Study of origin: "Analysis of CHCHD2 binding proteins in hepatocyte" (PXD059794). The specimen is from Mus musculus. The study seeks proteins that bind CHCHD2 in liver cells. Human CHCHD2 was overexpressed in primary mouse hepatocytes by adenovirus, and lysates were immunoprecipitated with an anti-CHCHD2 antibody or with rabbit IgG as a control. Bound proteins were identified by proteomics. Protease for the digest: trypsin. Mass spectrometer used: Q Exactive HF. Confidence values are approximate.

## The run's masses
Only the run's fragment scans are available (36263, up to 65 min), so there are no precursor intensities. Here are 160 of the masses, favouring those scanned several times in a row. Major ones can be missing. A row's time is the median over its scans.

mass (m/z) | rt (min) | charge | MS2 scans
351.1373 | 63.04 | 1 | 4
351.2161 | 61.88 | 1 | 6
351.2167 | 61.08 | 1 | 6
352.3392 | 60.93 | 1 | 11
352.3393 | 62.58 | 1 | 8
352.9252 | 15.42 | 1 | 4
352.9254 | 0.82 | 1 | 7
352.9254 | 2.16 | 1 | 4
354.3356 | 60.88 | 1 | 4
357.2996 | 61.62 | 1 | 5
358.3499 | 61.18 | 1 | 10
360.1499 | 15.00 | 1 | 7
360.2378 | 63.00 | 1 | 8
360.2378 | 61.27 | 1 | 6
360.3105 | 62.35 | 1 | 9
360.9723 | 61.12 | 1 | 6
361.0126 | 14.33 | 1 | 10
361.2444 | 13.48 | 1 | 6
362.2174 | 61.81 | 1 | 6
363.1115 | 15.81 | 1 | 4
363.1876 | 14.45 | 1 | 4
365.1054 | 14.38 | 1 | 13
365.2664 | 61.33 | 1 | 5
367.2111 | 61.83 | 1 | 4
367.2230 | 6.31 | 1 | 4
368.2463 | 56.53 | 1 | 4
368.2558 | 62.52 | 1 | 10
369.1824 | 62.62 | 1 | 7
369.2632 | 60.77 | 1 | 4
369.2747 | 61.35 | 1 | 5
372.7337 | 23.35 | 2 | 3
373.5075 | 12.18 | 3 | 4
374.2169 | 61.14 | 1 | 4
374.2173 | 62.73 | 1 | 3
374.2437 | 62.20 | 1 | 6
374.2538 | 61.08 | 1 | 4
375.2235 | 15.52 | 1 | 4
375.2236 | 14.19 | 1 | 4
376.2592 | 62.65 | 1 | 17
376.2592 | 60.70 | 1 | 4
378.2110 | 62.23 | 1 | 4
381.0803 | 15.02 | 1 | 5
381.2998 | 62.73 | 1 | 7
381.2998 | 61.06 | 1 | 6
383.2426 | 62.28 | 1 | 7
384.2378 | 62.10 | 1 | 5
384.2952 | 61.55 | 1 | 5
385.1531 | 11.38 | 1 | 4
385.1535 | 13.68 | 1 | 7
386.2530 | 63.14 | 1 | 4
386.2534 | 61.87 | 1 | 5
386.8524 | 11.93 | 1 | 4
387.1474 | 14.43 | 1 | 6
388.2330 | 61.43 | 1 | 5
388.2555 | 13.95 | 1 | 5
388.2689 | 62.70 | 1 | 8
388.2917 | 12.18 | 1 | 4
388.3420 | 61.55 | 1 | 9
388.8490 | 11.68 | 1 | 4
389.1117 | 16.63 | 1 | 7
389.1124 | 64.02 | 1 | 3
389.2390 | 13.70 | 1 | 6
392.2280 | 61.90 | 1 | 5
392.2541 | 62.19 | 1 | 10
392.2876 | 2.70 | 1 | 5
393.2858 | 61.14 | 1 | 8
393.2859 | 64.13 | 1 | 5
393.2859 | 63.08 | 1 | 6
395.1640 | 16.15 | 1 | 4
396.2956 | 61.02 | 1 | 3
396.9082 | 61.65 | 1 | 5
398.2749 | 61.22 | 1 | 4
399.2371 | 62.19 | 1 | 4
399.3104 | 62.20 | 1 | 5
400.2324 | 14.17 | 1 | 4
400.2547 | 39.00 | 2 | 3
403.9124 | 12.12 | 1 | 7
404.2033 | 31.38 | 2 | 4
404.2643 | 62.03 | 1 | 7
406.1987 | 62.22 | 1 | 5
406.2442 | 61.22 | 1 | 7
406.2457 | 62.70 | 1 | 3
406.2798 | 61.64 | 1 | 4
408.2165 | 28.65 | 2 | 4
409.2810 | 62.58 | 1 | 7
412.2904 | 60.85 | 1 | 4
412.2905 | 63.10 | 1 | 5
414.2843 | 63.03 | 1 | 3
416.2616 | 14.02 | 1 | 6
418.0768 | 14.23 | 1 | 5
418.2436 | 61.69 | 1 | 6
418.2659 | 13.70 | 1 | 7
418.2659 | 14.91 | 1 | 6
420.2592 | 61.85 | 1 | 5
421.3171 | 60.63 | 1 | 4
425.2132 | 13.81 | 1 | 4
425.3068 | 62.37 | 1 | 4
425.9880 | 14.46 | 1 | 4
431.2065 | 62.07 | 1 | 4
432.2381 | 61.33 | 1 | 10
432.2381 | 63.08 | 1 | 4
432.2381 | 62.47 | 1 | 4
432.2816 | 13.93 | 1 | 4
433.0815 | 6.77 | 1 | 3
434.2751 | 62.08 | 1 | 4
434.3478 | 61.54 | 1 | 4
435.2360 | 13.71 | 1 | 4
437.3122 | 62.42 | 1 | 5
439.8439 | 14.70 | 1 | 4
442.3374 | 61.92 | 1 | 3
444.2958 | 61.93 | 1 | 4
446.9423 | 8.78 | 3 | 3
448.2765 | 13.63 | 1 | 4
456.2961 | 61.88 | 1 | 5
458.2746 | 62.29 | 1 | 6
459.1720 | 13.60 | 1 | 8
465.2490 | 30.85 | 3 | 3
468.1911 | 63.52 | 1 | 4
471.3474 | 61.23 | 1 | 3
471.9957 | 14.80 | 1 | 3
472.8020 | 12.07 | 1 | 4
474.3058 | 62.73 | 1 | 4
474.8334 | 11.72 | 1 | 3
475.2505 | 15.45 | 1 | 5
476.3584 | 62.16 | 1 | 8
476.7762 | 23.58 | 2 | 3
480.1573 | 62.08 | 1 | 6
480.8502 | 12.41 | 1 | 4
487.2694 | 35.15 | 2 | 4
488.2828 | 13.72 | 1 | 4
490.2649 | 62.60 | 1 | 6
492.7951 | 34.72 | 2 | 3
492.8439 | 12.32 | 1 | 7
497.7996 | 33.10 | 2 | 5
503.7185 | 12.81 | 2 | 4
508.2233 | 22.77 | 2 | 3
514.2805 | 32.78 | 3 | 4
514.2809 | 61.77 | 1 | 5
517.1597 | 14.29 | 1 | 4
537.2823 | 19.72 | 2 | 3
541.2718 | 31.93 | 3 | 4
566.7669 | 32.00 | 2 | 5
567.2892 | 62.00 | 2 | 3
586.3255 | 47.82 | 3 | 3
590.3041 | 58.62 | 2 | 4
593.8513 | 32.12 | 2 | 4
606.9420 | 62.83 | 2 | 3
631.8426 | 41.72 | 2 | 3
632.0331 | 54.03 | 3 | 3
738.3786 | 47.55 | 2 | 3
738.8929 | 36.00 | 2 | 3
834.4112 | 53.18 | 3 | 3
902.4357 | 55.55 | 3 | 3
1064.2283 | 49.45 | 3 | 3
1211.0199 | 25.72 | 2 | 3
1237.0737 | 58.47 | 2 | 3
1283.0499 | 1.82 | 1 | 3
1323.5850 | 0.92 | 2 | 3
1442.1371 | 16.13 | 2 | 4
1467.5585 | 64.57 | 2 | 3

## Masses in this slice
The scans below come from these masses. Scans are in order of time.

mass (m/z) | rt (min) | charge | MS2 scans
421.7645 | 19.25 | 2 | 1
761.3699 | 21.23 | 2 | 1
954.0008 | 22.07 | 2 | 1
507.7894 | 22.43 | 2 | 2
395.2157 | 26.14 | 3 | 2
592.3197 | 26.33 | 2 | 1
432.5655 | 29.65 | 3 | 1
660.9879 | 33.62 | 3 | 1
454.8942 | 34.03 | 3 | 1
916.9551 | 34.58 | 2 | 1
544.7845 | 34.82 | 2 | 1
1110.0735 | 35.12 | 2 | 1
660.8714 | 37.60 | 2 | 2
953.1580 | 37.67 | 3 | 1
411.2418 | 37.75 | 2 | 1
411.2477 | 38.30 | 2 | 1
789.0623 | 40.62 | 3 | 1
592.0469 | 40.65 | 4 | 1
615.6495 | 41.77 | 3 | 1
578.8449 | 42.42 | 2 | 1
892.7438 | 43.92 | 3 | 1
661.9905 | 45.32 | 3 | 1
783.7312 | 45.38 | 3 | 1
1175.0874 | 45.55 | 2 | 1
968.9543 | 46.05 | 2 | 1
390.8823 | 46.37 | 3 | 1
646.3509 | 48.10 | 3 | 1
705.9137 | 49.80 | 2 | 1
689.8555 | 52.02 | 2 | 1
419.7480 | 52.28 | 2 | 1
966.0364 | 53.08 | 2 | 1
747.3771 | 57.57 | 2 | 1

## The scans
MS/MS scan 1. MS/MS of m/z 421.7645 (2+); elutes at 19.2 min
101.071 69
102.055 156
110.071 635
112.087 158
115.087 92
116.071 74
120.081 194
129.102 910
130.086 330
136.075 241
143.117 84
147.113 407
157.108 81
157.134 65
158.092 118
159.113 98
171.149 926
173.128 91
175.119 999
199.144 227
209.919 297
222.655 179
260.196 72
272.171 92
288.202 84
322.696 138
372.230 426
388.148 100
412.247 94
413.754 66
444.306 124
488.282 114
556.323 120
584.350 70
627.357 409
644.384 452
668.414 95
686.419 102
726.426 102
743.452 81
Sequence: VVAEIRR (probable)
Identified fragments:
| m/z | ion |
|---|---|
| 102.055 | immonium E |
| 112.087 | immonium R-NH3 |
| 157.108 | y1-H2O |
| 158.092 | y1-NH3 |
| 171.149 | a2 |
| 175.119 | y1 |
| 199.144 | b2 |
| 322.696 | y5++ |
| 372.230 | y6++ |
| 444.306 | y3 |
| 556.323 | y4-NH3 |
| 627.357 | y5-NH3 |
| 644.384 | y5 |
| 668.414 | b6 |
| 726.426 | y6-NH3 |
| 743.452 | y6 |

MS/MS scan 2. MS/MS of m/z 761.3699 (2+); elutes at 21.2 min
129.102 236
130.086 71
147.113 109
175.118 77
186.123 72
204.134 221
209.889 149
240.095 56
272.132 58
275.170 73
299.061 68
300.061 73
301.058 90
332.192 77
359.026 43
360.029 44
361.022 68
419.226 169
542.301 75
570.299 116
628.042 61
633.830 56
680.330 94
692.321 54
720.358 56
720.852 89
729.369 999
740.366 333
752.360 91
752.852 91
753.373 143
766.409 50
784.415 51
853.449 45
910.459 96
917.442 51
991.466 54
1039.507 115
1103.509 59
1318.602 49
Sequence: RDQAVM(ox)ISGESGAGK (secure)
Identified fragments:
| m/z | ion |
|---|---|
| 129.102 | y1-H2O |
| 130.086 | y1-NH3 |
| 147.113 | y1 |
| 186.123 | y2-H2O |
| 204.134 | y2 |
| 272.132 | b2 |
| 275.170 | y3 |
| 332.192 | y4 |
| 419.226 | y5 |
| 542.301 | a5 |
| 570.299 | b5 |
| 692.321 | y8 |
| 729.369 | precursor-CH4SO++ |
| 752.360 | precursor-H2O++ |
| 752.852 | precursor-NH3++ |
| 853.449 | b8-CH4SO |
| 917.442 | b8 |
| 1103.509 | b10 |
| 1318.602 | b13 |

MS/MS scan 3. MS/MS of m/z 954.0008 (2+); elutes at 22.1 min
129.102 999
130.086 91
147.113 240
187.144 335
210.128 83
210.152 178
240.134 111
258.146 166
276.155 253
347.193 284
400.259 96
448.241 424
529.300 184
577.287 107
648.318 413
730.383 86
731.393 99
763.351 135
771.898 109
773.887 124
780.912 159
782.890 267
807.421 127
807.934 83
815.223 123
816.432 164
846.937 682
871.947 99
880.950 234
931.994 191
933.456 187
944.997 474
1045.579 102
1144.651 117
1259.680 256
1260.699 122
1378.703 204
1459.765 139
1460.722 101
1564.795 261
Sequence: TLKGETTTK(me)AVDAETAEK (probable)
Identified fragments:
| m/z | ion |
|---|---|
| 129.102 | y1-H2O |
| 130.086 | y1-NH3 |
| 147.113 | y1 |
| 187.144 | a2 |
| 258.146 | y2-H2O |
| 276.155 | y2 |
| 347.193 | y3 |
| 400.259 | b4 |
| 448.241 | y4 |
| 529.300 | b5 |
| 577.287 | y5 |
| 648.318 | y6 |
| 730.383 | b14++ |
| 731.393 | b7 |
| 763.351 | y7 |
| 771.898 | b15-H2O++ |
| 773.887 | y15-H2O++ |
| 780.912 | b15++ |
| 782.890 | y15++ |
| 807.421 | b16-H2O++ |
| 816.432 | b16++ |
| 846.937 | y16++ |
| 871.947 | b17-H2O++ |
| 880.950 | b17++ |
| 933.456 | y9 |
| 944.997 | precursor-H2O++ |
| 1045.579 | b10 |
| 1144.651 | b11 |
| 1259.680 | b12 |
| 1378.703 | y13 |
| 1459.765 | b14 |
| 1564.795 | y15 |

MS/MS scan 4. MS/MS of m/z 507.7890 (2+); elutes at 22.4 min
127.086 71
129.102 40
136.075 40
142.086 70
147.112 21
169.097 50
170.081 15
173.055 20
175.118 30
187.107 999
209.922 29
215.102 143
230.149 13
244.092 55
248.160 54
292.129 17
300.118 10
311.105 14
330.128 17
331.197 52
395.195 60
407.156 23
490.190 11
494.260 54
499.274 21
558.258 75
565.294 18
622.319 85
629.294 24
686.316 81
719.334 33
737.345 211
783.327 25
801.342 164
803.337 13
Sequence: unassigned
A peptide near this m/z would explain some peaks: DVDGAYM(ox)TK/2 at m/z 508.22, with y1 147.112, b2 215.102, y2 248.160, b3 330.128, y3 395.195, y4 558.258, y5 629.294, y6 686.316, y7 801.342

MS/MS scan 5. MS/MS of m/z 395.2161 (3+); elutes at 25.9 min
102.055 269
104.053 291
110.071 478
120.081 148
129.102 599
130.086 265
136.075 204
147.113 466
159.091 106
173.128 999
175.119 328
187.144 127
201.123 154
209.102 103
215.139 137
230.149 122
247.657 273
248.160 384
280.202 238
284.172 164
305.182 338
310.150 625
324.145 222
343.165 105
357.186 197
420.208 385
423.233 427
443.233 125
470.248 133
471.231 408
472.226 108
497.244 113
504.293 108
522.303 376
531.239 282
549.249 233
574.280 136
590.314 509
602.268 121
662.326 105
Sequence: TAHIVLEDGTK (secure)
Identified fragments:
| m/z | ion |
|---|---|
| 102.055 | immonium E |
| 110.071 | immonium H |
| 129.102 | y1-H2O |
| 130.086 | y1-NH3 |
| 147.113 | y1 |
| 209.102 | int. AH |
| 230.149 | y2-H2O |
| 248.160 | y2 |
| 305.182 | y3 |
| 310.150 | b3 |
| 420.208 | y4 |
| 423.233 | b4 |
| 504.293 | b5-H2O |
| 522.303 | b5 |
| 531.239 | y5-H2O |
| 549.249 | y5 |
Probably mixed in: RAENMLWHK/3 at m/z 395.54, with y2 284.172, b3 357.186, y3 470.248, b4 471.231, b5 602.268

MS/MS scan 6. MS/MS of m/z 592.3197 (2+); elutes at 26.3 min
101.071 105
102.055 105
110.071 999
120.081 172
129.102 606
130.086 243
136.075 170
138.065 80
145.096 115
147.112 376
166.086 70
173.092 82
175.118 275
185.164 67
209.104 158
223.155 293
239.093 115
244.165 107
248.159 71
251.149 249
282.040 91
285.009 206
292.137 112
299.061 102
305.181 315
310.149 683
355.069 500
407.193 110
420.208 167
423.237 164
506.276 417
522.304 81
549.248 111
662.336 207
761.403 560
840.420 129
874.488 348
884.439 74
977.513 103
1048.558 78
Same neutral mass as scan 5, at another charge and at about the same time. Recurring here: that scan's b3, b4, b5, y1, y2, y3, y4 and y5.
Sequence: TAHIVLEDGTK (secure)
Identified fragments:
| m/z | ion |
|---|---|
| 102.055 | immonium E |
| 110.071 | immonium H |
| 129.102 | y1-H2O |
| 130.086 | y1-NH3 |
| 145.096 | a2 |
| 147.112 | y1 |
| 173.092 | b2 |
| 209.104 | int. AH |
| 223.155 | int. HI-CO |
| 248.159 | y2 |
| 251.149 | int. HI |
| 292.137 | b3-H2O |
| 305.181 | y3 |
| 310.149 | b3 |
| 420.208 | y4 |
| 423.237 | b4 |
| 506.276 | y9++ |
| 522.304 | b5 |
| 549.248 | y5 |
| 662.336 | y6 |
| 761.403 | y7 |
| 874.488 | y8 |

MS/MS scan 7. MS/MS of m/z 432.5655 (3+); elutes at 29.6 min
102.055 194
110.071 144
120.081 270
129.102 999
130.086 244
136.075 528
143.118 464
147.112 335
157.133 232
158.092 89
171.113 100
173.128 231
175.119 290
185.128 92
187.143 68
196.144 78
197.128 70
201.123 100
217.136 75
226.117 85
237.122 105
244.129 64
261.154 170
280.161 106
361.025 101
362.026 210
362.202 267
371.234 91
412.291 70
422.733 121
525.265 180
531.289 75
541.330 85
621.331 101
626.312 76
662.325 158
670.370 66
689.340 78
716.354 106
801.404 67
Sequence: GLKLEETYTNK (secure)
Identified fragments:
| m/z | ion |
|---|---|
| 102.055 | immonium E |
| 129.102 | y1-H2O |
| 130.086 | y1-NH3 |
| 136.075 | immonium Y |
| 143.118 | a2 |
| 147.112 | y1 |
| 171.113 | b2 |
| 244.129 | y2-NH3 |
| 261.154 | y2 |
| 362.202 | y3 |
| 412.291 | b4 |
| 525.265 | y4 |
| 541.330 | b5 |
| 626.312 | y5 |
| 670.370 | b6 |

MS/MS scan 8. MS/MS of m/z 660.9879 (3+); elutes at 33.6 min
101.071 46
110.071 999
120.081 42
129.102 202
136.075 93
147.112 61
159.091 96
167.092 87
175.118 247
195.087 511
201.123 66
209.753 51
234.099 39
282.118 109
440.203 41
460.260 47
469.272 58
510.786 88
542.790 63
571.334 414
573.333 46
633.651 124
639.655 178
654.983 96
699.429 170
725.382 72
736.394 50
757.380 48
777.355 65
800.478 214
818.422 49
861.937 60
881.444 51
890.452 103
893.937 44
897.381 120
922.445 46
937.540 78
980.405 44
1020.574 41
Sequence: HGSWGSGLDM(ox)HTKPWIR (secure)
Identified fragments:
| m/z | ion |
|---|---|
| 110.071 | immonium H |
| 159.091 | immonium W |
| 167.092 | a2 |
| 175.118 | y1 |
| 195.087 | b2 |
| 282.118 | b3 |
| 469.272 | y7++ |
| 510.786 | y8-CH4SO++ |
| 542.790 | y8++ |
| 571.334 | y4 |
| 639.655 | precursor-CH4SO+++ |
| 654.983 | precursor-H2O+++ |
| 699.429 | y5 |
| 725.382 | y13-CH4SO++ |
| 757.380 | y13++ |
| 800.478 | y6 |
| 861.937 | y15-CH4SO++ |
| 890.452 | y16-CH4SO++ |
| 893.937 | y15++ |
| 897.381 | b9 |
| 922.445 | y16++ |
| 937.540 | y7 |
| 1020.574 | y8-CH4SO |

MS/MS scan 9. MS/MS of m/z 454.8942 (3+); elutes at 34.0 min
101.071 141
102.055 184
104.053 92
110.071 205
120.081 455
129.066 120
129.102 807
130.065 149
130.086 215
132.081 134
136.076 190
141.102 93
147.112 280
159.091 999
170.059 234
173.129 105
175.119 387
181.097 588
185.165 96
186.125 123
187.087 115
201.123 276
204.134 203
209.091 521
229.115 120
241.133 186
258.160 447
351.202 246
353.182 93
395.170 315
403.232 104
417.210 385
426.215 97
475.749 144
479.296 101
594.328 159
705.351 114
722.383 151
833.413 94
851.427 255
Sequence: EPWVEQDKFGK (secure)
Identified fragments:
| m/z | ion |
|---|---|
| 101.071 | immonium Q |
| 102.055 | a1 |
| 120.081 | immonium F |
| 129.102 | y1-H2O |
| 130.086 | y1-NH3 |
| 147.112 | y1 |
| 159.091 | immonium W |
| 186.125 | y2-H2O |
| 204.134 | y2 |
| 209.091 | b2-H2O |
| 351.202 | y3 |
| 353.182 | y6-NH3++ |
| 395.170 | b3-H2O |
| 417.210 | y7-H2O++ |
| 426.215 | y7++ |
| 475.749 | y8++ |
| 479.296 | y4 |
| 594.328 | y5 |
| 705.351 | y6-NH3 |
| 722.383 | y6 |
| 833.413 | y7-H2O |
| 851.427 | y7 |

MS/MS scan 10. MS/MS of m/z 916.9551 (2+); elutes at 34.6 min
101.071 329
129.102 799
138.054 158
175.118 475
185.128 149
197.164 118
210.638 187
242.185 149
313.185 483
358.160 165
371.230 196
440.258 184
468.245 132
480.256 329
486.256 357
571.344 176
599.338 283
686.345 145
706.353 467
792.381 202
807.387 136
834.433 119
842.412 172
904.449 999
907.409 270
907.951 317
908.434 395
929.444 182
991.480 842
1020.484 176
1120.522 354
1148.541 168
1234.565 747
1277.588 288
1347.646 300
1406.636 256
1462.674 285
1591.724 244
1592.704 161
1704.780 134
Sequence: KLEDINESPTPEGFTR (secure)
Identified fragments:
| m/z | ion |
|---|---|
| 175.118 | y1 |
| 242.185 | b2 |
| 358.160 | int. LED |
| 371.230 | b3 |
| 468.245 | b4-H2O |
| 480.256 | y4 |
| 486.256 | b4 |
| 571.344 | a5 |
| 599.338 | b5 |
| 706.353 | y6 |
| 807.387 | y7 |
| 842.412 | b7 |
| 904.449 | y8 |
| 907.951 | precursor-H2O++ |
| 908.434 | precursor-NH3++ |
| 929.444 | b8 |
| 991.480 | y9 |
| 1120.522 | y10 |
| 1234.565 | y11 |
| 1347.646 | y12 |
| 1462.674 | y13 |
| 1591.724 | y14 |
| 1704.780 | y15 |

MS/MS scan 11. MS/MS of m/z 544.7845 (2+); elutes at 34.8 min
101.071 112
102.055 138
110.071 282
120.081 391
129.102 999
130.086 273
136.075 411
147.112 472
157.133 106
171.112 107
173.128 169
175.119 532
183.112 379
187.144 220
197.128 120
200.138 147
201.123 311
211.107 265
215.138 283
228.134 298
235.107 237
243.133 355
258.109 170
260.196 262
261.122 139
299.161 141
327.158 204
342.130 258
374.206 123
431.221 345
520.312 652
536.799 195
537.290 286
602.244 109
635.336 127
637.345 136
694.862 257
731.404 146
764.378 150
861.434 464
Sequence: LNPEDPYLK (secure)
Identified fragments:
| m/z | ion |
|---|---|
| 102.055 | immonium E |
| 129.102 | y1-H2O |
| 130.086 | y1-NH3 |
| 136.075 | immonium Y |
| 147.112 | y1 |
| 200.138 | a2 |
| 211.107 | b2-NH3 |
| 228.134 | b2 |
| 260.196 | y2 |
| 342.130 | int. PED |
| 374.206 | int. PYL |
| 431.221 | y7++ |
| 520.312 | y4 |
| 602.244 | int. PEDPY |
| 635.336 | y5 |
| 764.378 | y6 |
| 861.434 | y7 |

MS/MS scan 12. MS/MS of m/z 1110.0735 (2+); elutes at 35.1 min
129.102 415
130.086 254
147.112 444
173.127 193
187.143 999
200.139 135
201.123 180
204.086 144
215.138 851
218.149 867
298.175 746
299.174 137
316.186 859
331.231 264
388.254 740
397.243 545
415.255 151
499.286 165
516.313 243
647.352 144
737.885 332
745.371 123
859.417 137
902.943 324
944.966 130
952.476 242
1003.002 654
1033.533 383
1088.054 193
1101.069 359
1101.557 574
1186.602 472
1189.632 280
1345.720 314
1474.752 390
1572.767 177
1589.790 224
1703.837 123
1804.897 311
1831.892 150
Sequence: TITVSQDEGVRPSTTMQGLAK (secure)
Identified fragments:
| m/z | ion |
|---|---|
| 129.102 | y1-H2O |
| 130.086 | y1-NH3 |
| 147.112 | y1 |
| 187.143 | a2 |
| 200.139 | y2-H2O |
| 201.123 | y2-NH3 |
| 215.138 | b2 |
| 218.149 | y2 |
| 298.175 | b3-H2O |
| 316.186 | b3 |
| 331.231 | y3 |
| 388.254 | y4 |
| 397.243 | b4-H2O |
| 415.255 | b4 |
| 499.286 | y5-NH3 |
| 516.313 | y5 |
| 647.352 | y6 |
| 737.885 | y14++ |
| 745.371 | b7 |
| 902.943 | y17++ |
| 952.476 | y18++ |
| 1003.002 | y19++ |
| 1033.533 | y10 |
| 1101.069 | precursor-H2O++ |
| 1101.557 | precursor-NH3++ |
| 1186.602 | b11 |
| 1189.632 | y11 |
| 1345.720 | y13 |
| 1474.752 | y14 |
| 1572.767 | b15 |
| 1589.790 | y15 |
| 1831.892 | b17 |

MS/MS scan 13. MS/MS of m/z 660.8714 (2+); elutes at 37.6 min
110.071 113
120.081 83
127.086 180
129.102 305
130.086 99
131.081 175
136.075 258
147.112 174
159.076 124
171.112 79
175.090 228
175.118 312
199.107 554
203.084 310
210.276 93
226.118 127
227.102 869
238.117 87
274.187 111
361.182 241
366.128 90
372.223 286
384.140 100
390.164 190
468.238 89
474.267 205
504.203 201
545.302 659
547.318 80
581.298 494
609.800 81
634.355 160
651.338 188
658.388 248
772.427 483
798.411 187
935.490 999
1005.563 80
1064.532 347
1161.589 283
Sequence: AMLSTGFKIPQK (probable)
Identified fragments:
| m/z | ion |
|---|---|
| 120.081 | immonium F |
| 129.102 | y1-H2O |
| 130.086 | y1-NH3 |
| 147.112 | y1 |
| 175.090 | a2 |
| 203.084 | b2 |
| 372.223 | y3 |
| 1005.563 | y9 |
Probably mixed in: GTPEYNIALGER/2 at m/z 660.33, with b2 159.076, y1 175.118, y3 361.182, y4 474.267, y5 545.302, y6 658.388, y7 772.427, y8 935.490, y9 1064.532, y10 1161.589

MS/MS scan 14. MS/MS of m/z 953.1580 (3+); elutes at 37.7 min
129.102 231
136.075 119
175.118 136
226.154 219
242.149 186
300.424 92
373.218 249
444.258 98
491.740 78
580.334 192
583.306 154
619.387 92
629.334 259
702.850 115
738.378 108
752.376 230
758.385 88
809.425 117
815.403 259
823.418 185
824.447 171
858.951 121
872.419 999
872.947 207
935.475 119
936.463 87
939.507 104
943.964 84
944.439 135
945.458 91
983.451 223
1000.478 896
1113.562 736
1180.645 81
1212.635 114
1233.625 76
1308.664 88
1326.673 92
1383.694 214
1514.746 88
Sequence: AGIPKEEVKEVYMGNVIQGGEGQAPTR (secure)
Identified fragments:
| m/z | ion |
|---|---|
| 136.075 | immonium Y |
| 175.118 | y1 |
| 226.154 | int. PK |
| 242.149 | b3 |
| 373.218 | y3 |
| 444.258 | y4 |
| 491.740 | y10-H2O++ |
| 583.306 | int. PKEEV |
| 629.334 | y6 |
| 758.385 | y7 |
| 815.403 | y8 |
| 823.418 | b15++ |
| 824.447 | b8 |
| 872.419 | y9 |
| 872.947 | b16++ |
| 944.439 | y18-H2O++ |
| 983.451 | y10-NH3 |
| 1000.478 | y10 |
| 1113.562 | y11 |
| 1180.645 | b11 |
| 1212.635 | y12 |
| 1308.664 | y24++ |
| 1326.673 | y13 |
| 1383.694 | y14 |
| 1514.746 | y15 |

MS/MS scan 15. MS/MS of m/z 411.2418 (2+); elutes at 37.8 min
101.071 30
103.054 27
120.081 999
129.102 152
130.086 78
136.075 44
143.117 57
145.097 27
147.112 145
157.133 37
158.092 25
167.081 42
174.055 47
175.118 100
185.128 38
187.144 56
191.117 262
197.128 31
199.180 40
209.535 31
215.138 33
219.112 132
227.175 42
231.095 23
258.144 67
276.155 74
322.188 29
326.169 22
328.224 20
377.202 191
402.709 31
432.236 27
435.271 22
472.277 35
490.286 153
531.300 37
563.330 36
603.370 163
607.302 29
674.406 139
Sequence: FAILTEK (secure)
Identified fragments:
| m/z | ion |
|---|---|
| 120.081 | immonium F |
| 129.102 | y1-H2O |
| 130.086 | y1-NH3 |
| 147.112 | y1 |
| 157.133 | int. AI-CO |
| 185.128 | int. AI |
| 187.144 | int. LT-CO |
| 191.117 | a2 |
| 197.128 | int. LT-H2O |
| 199.180 | int. IL-CO |
| 215.138 | int. LT |
| 219.112 | b2 |
| 227.175 | int. IL |
| 231.095 | int. TE |
| 258.144 | y2-H2O |
| 276.155 | y2 |
| 328.224 | int. ILT |
| 377.202 | y3 |
| 472.277 | y4-H2O |
| 490.286 | y4 |
| 603.370 | y5 |
| 674.406 | y6 |

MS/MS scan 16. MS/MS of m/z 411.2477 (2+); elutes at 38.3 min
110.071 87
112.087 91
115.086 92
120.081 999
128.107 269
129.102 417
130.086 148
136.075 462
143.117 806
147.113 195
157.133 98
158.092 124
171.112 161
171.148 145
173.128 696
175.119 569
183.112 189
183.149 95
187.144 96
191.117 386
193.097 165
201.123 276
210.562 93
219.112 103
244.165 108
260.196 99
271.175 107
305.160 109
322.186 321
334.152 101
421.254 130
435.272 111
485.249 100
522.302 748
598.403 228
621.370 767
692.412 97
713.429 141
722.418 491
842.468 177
Sequence: VTVSFIR (probable)
Identified fragments:
| m/z | ion |
|---|---|
| 112.087 | immonium R-NH3 |
| 120.081 | immonium F |
| 158.092 | y1-NH3 |
| 173.128 | a2 |
| 175.119 | y1 |
| 183.112 | b2-H2O |
| 201.123 | b2 |
| 271.175 | y2-NH3 |
| 435.272 | y3 |
| 522.302 | y4 |
| 621.370 | y5 |
| 722.418 | y6 |

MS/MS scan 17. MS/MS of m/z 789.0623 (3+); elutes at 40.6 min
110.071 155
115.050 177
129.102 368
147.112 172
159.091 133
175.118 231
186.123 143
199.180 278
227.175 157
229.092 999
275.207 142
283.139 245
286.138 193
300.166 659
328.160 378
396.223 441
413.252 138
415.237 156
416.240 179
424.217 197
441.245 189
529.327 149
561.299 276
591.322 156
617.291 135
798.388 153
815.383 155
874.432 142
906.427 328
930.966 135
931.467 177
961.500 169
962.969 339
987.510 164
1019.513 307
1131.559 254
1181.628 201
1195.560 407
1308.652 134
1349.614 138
Sequence: GGNVLITDTWISM(ox)GQEDEKKK (secure)
Identified fragments:
| m/z | ion |
|---|---|
| 115.050 | b2 |
| 129.102 | y1-H2O |
| 147.112 | y1 |
| 159.091 | immonium W |
| 199.180 | int. LI-CO |
| 227.175 | int. LI |
| 229.092 | b3 |
| 275.207 | y2 |
| 300.166 | a4 |
| 328.160 | b4 |
| 413.252 | a5 |
| 424.217 | b5-NH3 |
| 441.245 | b5 |
| 798.388 | y13++ |
| 874.432 | y15-CH4SO++ |
| 906.427 | y15++ |
| 930.966 | y16-CH4SO++ |
| 931.467 | y16-CH4SO++ 13C |
| 961.500 | y8 |
| 962.969 | y16++ |
| 987.510 | y17-CH4SO++ |
| 1019.513 | y17++ |
| 1131.559 | y10-CH4SO |
| 1195.560 | y10 |
| 1308.652 | y11 |

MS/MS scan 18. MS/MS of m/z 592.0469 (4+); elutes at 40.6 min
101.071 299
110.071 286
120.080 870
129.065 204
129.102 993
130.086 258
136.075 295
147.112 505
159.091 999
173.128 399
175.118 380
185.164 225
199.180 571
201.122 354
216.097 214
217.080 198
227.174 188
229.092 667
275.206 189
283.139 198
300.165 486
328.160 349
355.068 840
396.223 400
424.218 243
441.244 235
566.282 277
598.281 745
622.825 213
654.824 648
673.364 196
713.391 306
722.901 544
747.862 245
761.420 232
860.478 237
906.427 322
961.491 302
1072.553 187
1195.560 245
Same neutral mass as scan 17, at another charge and at about the same time. Recurring here: scan 17's b3, b4, b5, y1, y2, y8, y10 and y15++.
Sequence: GGNVLITDTWISM(ox)GQEDEKKK (secure)
Identified fragments:
| m/z | ion |
|---|---|
| 101.071 | immonium Q |
| 129.102 | y1-H2O |
| 130.086 | y1-NH3 |
| 147.112 | y1 |
| 159.091 | immonium W |
| 229.092 | b3 |
| 275.206 | y2 |
| 300.165 | a4 |
| 328.160 | b4 |
| 424.218 | b5-NH3 |
| 441.244 | b5 |
| 566.282 | y10-CH4SO++ |
| 598.281 | y10++ |
| 622.825 | y11-CH4SO++ |
| 654.824 | y11++ |
| 747.862 | y12++ |
| 906.427 | y15++ |
| 961.491 | y8 |
| 1195.560 | y10 |

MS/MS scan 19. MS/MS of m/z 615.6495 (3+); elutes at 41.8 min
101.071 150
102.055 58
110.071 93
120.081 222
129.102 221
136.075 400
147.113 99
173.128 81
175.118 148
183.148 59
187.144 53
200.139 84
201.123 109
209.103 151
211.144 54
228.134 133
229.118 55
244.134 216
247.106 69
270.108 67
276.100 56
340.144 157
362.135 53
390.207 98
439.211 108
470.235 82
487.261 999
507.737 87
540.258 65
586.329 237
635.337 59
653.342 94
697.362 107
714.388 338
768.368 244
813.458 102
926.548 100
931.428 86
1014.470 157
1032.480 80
Sequence: AHMVTLDYTVQVPGTGR (secure)
Identified fragments:
| m/z | ion |
|---|---|
| 101.071 | immonium Q |
| 110.071 | immonium H |
| 136.075 | immonium Y |
| 173.128 | int. VT-CO |
| 175.118 | y1 |
| 200.139 | int. VQ-CO |
| 201.123 | int. VT |
| 209.103 | b2 |
| 228.134 | int. VQ |
| 229.118 | int. LD |
| 244.134 | y5++ |
| 340.144 | b3 |
| 390.207 | y4 |
| 439.211 | b4 |
| 470.235 | y5-NH3 |
| 487.261 | y5 |
| 507.737 | b9-H2O++ |
| 540.258 | b5 |
| 586.329 | y6 |
| 635.337 | b6-H2O |
| 653.342 | b6 |
| 697.362 | y7-NH3 |
| 714.388 | y7 |
| 768.368 | b7 |
| 813.458 | y8 |
| 931.428 | b8 |
| 1014.470 | b9-H2O |
| 1032.480 | b9 |

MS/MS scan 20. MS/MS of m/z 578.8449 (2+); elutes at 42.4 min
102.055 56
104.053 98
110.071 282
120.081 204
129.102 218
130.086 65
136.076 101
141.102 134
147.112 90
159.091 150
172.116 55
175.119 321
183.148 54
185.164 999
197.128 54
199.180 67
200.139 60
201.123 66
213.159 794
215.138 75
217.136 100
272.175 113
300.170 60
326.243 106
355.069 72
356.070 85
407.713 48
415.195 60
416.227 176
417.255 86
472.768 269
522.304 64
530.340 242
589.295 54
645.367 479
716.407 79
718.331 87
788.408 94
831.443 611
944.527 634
Sequence: LVLWDINKR (secure)
Identified fragments:
| m/z | ion |
|---|---|
| 159.091 | immonium W |
| 175.119 | y1 |
| 185.164 | a2 |
| 213.159 | b2 |
| 272.175 | int. LW-CO |
| 300.170 | int. LW |
| 326.243 | b3 |
| 407.713 | y6-NH3++ |
| 415.195 | int. LWD |
| 416.227 | y6++ |
| 417.255 | y3 |
| 472.768 | y7++ |
| 522.304 | y8++ |
| 530.340 | y4 |
| 645.367 | y5 |
| 831.443 | y6 |
| 944.527 | y7 |

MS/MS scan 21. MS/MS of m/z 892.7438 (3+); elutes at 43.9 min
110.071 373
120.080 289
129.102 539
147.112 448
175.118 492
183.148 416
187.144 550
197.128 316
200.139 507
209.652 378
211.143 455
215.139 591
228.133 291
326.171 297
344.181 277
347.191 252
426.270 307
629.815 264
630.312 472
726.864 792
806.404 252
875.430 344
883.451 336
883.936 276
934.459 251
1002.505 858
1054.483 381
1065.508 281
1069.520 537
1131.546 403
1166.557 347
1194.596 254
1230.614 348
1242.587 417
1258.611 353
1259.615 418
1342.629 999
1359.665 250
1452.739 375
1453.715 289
Sequence: SMM(ox)SVQSSLVMHPIYTYGSEEQR (outside chance); or SMMSVQSSLVM(ox)HPIYTYGSEEQR (outside chance); or SM(ox)MSVQSSLVMHPIYTYGSEEQR (outside chance)
Identified fragments (top candidate):
| m/z | ion |
|---|---|
| 110.071 | immonium H |
| 175.118 | y1 |
| 1054.483 | y18-NH3++ |
| 1342.629 | y11 |

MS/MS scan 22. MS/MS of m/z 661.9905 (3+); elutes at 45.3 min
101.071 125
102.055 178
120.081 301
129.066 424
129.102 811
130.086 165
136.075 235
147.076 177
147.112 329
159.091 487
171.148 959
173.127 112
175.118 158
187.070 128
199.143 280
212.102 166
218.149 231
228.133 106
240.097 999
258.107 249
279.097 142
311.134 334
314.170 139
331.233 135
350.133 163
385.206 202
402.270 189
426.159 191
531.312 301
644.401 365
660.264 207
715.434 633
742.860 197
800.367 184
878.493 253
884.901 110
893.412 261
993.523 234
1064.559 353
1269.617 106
Sequence: VVWDSQAAEHFFEYKK (probable)
Identified fragments:
| m/z | ion |
|---|---|
| 101.071 | immonium Q |
| 102.055 | immonium E |
| 120.081 | immonium F |
| 129.102 | y1-H2O |
| 130.086 | y1-NH3 |
| 136.075 | immonium Y |
| 147.112 | y1 |
| 159.091 | immonium W |
| 171.148 | a2 |
| 199.143 | b2 |
| 742.860 | y12++ |
| 800.367 | y13++ |
| 884.901 | y14-NH3++ |
| 893.412 | y14++ |
| 1269.617 | y10 |

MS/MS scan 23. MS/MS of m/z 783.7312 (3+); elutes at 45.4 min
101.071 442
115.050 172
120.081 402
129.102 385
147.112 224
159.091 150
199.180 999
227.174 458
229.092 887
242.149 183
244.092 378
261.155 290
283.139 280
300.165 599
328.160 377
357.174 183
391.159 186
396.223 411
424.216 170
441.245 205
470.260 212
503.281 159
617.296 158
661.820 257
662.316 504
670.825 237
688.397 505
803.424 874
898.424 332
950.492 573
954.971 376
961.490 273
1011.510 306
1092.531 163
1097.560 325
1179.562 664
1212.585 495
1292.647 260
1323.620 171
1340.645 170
Relative to scan 18, this peptide measures about 15.99 Da lighter. Recurring here: that scan's b3, b4, b5, y1 and y8. Moved by the same mass, divided by the ion's charge: that scan's y10 to 1179.562, y15++ to 898.424.
Sequence: GGNVLITDTWISMGQEDEKKK (secure)
Identified fragments:
| m/z | ion |
|---|---|
| 101.071 | immonium Q |
| 115.050 | b2 |
| 129.102 | y1-H2O |
| 147.112 | y1 |
| 159.091 | immonium W |
| 229.092 | b3 |
| 300.165 | a4 |
| 328.160 | b4 |
| 424.216 | b5-NH3 |
| 441.245 | b5 |
| 898.424 | y15++ |
| 954.971 | y16++ |
| 961.490 | y8 |
| 1011.510 | y17++ |
| 1092.531 | y9 |
| 1179.562 | y10 |
| 1292.647 | y11 |

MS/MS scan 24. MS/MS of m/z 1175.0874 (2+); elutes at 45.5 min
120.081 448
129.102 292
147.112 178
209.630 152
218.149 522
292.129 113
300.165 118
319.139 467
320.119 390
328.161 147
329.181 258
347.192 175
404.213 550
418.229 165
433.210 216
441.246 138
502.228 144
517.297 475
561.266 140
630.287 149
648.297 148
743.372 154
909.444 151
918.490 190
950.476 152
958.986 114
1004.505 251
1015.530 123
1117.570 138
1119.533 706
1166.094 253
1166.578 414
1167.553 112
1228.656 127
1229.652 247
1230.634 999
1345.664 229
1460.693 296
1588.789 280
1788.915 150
Sequence: NGFIQSLKDDPSQSTNVLGEAK with an M+1 precursor (probable)
Identified fragments:
| m/z | ion |
|---|---|
| 120.081 | immonium F |
| 129.102 | y1-H2O |
| 147.112 | y1 |
| 218.149 | y2 |
| 319.139 | b3 |
| 329.181 | y3-H2O |
| 347.192 | y3 |
| 404.213 | y4 |
| 517.297 | y5 |
| 630.287 | b6-NH3 |
| 743.372 | b7-NH3 |
| 918.490 | y9 |
| 950.476 | y18-NH3++ |
| 958.986 | y18++ |
| 1015.530 | y19++ |
| 1117.570 | y21++ |
| 1166.094 | precursor-NH3++ |
| 1230.634 | y12 |
| 1345.664 | y13 |
| 1460.693 | y14 |
| 1588.789 | y15 |
| 1788.915 | y17 |

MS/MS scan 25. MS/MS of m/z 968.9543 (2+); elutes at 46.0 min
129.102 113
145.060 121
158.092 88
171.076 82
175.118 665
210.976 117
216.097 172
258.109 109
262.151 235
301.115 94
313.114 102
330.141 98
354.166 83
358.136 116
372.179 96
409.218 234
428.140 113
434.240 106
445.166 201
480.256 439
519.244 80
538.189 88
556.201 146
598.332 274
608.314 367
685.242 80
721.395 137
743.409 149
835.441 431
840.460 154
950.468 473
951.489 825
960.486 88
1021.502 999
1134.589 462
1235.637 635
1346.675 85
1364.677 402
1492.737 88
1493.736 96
Sequence: SGANDQETLADNIQAFSR (secure)
Identified fragments:
| m/z | ion |
|---|---|
| 145.060 | b2 |
| 158.092 | y1-NH3 |
| 175.118 | y1 |
| 216.097 | b3 |
| 258.109 | int. QE |
| 262.151 | y2 |
| 301.115 | int. AND |
| 313.114 | b4-NH3 |
| 330.141 | b4 |
| 358.136 | int. NDQ |
| 409.218 | y3 |
| 428.140 | b5-NH3 |
| 445.166 | b5 |
| 480.256 | y4 |
| 556.201 | b6-NH3 |
| 608.314 | y5 |
| 685.242 | b7-NH3 |
| 721.395 | y6 |
| 835.441 | y7 |
| 950.468 | y8 |
| 1021.502 | y9 |
| 1134.589 | y10 |
| 1235.637 | y11 |
| 1346.675 | y12-H2O |
| 1364.677 | y12 |
| 1492.737 | y13 |
| 1493.736 | y13 13C |

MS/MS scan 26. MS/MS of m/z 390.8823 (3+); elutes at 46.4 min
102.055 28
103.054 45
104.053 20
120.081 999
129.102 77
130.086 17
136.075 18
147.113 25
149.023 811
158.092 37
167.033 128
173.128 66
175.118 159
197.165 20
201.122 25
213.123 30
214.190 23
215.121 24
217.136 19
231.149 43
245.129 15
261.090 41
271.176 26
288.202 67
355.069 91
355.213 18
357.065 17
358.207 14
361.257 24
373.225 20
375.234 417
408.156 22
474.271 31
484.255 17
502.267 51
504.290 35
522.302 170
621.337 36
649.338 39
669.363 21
Sequence: KIMEFFSLR (secure)
Identified fragments:
| m/z | ion |
|---|---|
| 102.055 | immonium E |
| 104.053 | immonium M |
| 120.081 | immonium F |
| 158.092 | y1-NH3 |
| 173.128 | int. SL-CO |
| 175.118 | y1 |
| 201.122 | int. SL |
| 214.190 | a2 |
| 217.136 | int. IM-CO |
| 245.129 | int. IM |
| 261.090 | int. ME |
| 271.176 | y2-NH3 |
| 288.202 | y2 |
| 355.213 | b3-H2O |
| 358.207 | y3-NH3 |
| 373.225 | b3 |
| 375.234 | y3 |
| 408.156 | int. MEF |
| 474.271 | a4 |
| 484.255 | b4-H2O |
| 502.267 | b4 |
| 504.290 | y4-H2O |
| 522.302 | y4 |
| 621.337 | a5 |
| 649.338 | b5 |
| 669.363 | y5 |

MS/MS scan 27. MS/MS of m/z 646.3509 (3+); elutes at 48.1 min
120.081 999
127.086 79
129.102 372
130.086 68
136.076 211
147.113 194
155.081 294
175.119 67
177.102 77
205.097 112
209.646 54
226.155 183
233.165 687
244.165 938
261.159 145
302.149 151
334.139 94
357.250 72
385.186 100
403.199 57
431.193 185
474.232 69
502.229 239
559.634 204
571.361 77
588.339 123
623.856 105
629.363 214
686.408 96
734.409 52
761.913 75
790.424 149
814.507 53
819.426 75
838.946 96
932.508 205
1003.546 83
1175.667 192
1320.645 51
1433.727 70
Sequence: FLPGFEAPTYKDTLLPK (secure)
Identified fragments:
| m/z | ion |
|---|---|
| 120.081 | immonium F |
| 127.086 | int. PG-CO |
| 129.102 | y1-H2O |
| 130.086 | y1-NH3 |
| 136.076 | immonium Y |
| 147.113 | y1 |
| 155.081 | int. PG |
| 177.102 | int. GF-CO |
| 205.097 | int. GF |
| 226.155 | y2-H2O |
| 233.165 | a2 |
| 244.165 | y2 |
| 261.159 | b2 |
| 302.149 | int. PGF |
| 334.139 | int. GFE |
| 357.250 | y3 |
| 431.193 | int. PGFE |
| 502.229 | int. PGFEA |
| 559.634 | y15+++ |
| 588.339 | y10++ |
| 623.856 | y11++ |
| 686.408 | y6 |
| 761.913 | y13++ |
| 790.424 | y14++ |
| 814.507 | y7 |
| 838.946 | y15++ |
| 1175.667 | y10 |

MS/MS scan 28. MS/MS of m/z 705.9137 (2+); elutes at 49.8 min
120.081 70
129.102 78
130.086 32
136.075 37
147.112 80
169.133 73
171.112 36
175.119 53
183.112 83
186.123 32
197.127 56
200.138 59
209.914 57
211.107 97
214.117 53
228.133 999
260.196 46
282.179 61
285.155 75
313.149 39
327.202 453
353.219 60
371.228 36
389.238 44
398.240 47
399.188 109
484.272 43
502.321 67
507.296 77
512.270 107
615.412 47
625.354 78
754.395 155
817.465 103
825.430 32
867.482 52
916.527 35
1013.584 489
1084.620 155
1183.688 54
Sequence: LNVAPVSDIIEIK (secure)
Identified fragments:
| m/z | ion |
|---|---|
| 129.102 | y1-H2O |
| 130.086 | y1-NH3 |
| 147.112 | y1 |
| 169.133 | int. PV-CO |
| 171.112 | int. VA |
| 186.123 | int. NV-CO |
| 197.127 | int. PV |
| 200.138 | a2 |
| 211.107 | b2-NH3 |
| 214.117 | int. NV |
| 228.133 | b2 |
| 260.196 | y2 |
| 285.155 | int. NVA |
| 327.202 | b3 |
| 371.228 | y3-H2O |
| 389.238 | y3 |
| 398.240 | b4 |
| 399.188 | int. PVSD |
| 502.321 | y4 |
| 507.296 | y9++ |
| 512.270 | int. PVSDI |
| 625.354 | int. PVSDII |
| 817.465 | y7 |
| 916.527 | y8 |
| 1013.584 | y9 |
| 1084.620 | y10 |
| 1183.688 | y11 |

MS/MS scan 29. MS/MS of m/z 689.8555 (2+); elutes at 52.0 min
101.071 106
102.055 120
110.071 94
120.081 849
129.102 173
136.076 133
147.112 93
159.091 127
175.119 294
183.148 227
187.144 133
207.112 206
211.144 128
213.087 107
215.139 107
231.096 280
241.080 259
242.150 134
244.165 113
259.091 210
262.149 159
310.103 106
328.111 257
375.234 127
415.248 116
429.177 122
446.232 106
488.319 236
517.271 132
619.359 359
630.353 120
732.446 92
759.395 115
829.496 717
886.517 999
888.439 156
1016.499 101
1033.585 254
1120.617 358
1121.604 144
Sequence: EESFGPIMIISR (secure)
Identified fragments:
| m/z | ion |
|---|---|
| 102.055 | a1 |
| 120.081 | immonium F |
| 175.119 | y1 |
| 183.148 | int. PI-CO |
| 211.144 | int. PI |
| 231.096 | a2 |
| 241.080 | b2-H2O |
| 259.091 | b2 |
| 262.149 | y2 |
| 328.111 | b3-H2O |
| 375.234 | y3 |
| 415.248 | y7++ |
| 488.319 | y4 |
| 619.359 | y5 |
| 732.446 | y6 |
| 829.496 | y7 |
| 886.517 | y8 |
| 1033.585 | y9 |
| 1120.617 | y10 |

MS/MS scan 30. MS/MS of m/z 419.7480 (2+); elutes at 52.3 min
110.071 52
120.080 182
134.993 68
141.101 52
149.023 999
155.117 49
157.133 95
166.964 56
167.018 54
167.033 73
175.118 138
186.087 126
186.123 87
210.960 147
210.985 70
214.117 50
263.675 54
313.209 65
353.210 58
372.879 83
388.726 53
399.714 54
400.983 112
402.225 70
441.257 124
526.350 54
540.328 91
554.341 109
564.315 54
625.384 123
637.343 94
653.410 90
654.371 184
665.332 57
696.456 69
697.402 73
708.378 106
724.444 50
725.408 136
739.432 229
Sequence: VNHSLLR (uncertain); or IALHTQR (outside chance)
Identified fragments (top candidate):
| m/z | ion |
|---|---|
| 110.071 | immonium H |
| 175.118 | y1 |
| 186.123 | a2 |
| 214.117 | b2 |
| 625.384 | y5 |
| 739.432 | y6 |

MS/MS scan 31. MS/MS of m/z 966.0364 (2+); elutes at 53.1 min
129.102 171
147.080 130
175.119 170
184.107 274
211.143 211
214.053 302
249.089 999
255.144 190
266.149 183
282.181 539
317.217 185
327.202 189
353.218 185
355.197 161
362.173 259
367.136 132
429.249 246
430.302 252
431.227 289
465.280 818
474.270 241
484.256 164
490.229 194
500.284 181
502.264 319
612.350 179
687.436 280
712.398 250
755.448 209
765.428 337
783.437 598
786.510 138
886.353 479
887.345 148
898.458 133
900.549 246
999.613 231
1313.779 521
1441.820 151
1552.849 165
Sequence: TM(ox)IQQGGSIVNVGSIIGLK (secure)
Identified fragments:
| m/z | ion |
|---|---|
| 129.102 | y1-H2O |
| 249.089 | b2 |
| 317.217 | y3 |
| 327.202 | int. IVN |
| 362.173 | b3 |
| 430.302 | y4 |
| 490.229 | b4 |
| 687.436 | y7 |
| 786.510 | y8 |
| 900.549 | y9 |
| 999.613 | y10 |
| 1313.779 | y14 |
| 1441.820 | y15 |
| 1552.849 | y16-NH3 |

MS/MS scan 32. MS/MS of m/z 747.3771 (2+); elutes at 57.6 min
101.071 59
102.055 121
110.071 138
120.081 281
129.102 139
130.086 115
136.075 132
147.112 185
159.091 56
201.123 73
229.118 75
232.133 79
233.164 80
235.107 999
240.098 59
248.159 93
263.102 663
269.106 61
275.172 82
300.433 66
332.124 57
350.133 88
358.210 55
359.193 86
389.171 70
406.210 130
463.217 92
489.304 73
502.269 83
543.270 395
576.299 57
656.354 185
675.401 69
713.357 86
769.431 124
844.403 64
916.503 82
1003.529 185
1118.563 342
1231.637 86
Sequence: DFIDSFLIHMQK (secure)
Identified fragments:
| m/z | ion |
|---|---|
| 101.071 | immonium Q |
| 110.071 | immonium H |
| 120.081 | immonium F |
| 129.102 | y1-H2O |
| 130.086 | y1-NH3 |
| 147.112 | y1 |
| 201.123 | int. ID-CO |
| 229.118 | int. ID |
| 235.107 | a2 |
| 263.102 | b2 |
| 269.106 | int. HM |
| 275.172 | y2 |
| 332.124 | int. DSF-H2O |
| 350.133 | int. DSF |
| 406.210 | y3 |
| 463.217 | int. FIDS |
| 502.269 | y8++ |
| 543.270 | y4 |
| 656.354 | y5 |
| 769.431 | y6 |
| 916.503 | y7 |
| 1003.529 | y8 |
| 1118.563 | y9 |
| 1231.637 | y10 |

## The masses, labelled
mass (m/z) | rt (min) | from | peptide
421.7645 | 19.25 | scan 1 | VVAEIRR
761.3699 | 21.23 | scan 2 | RDQAVM(ox)ISGESGAGK
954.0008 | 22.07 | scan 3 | TLKGETTTK(me)AVDAETAEK
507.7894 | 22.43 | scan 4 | no label
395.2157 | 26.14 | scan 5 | TAHIVLEDGTK
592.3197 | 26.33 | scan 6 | TAHIVLEDGTK
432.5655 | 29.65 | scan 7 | GLKLEETYTNK
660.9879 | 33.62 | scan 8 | HGSWGSGLDM(ox)HTKPWIR
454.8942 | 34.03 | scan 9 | EPWVEQDKFGK
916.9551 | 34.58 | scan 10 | KLEDINESPTPEGFTR
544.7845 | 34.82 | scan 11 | LNPEDPYLK
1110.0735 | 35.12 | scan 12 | TITVSQDEGVRPSTTMQGLAK
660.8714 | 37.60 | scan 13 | AMLSTGFKIPQK
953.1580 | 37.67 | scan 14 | AGIPKEEVKEVYMGNVIQGGEGQAPTR
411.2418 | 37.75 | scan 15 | FAILTEK
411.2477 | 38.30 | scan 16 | VTVSFIR
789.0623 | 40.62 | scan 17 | GGNVLITDTWISM(ox)GQEDEKKK
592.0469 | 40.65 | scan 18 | GGNVLITDTWISM(ox)GQEDEKKK
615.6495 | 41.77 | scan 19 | AHMVTLDYTVQVPGTGR
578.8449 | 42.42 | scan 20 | LVLWDINKR
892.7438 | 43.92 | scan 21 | SMM(ox)SVQSSLVMHPIYTYGSEEQR (only a guess)
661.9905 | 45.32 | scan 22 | VVWDSQAAEHFFEYKK
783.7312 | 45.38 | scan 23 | GGNVLITDTWISMGQEDEKKK
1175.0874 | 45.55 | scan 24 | NGFIQSLKDDPSQSTNVLGEAK with an M+1 precursor
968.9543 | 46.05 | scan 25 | SGANDQETLADNIQAFSR
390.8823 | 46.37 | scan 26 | KIMEFFSLR
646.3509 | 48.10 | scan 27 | FLPGFEAPTYKDTLLPK
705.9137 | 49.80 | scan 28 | LNVAPVSDIIEIK
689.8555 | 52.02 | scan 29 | EESFGPIMIISR
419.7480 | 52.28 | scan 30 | VNHSLLR (uncertain)
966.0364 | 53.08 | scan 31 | TM(ox)IQQGGSIVNVGSIIGLK
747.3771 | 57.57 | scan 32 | DFIDSFLIHMQK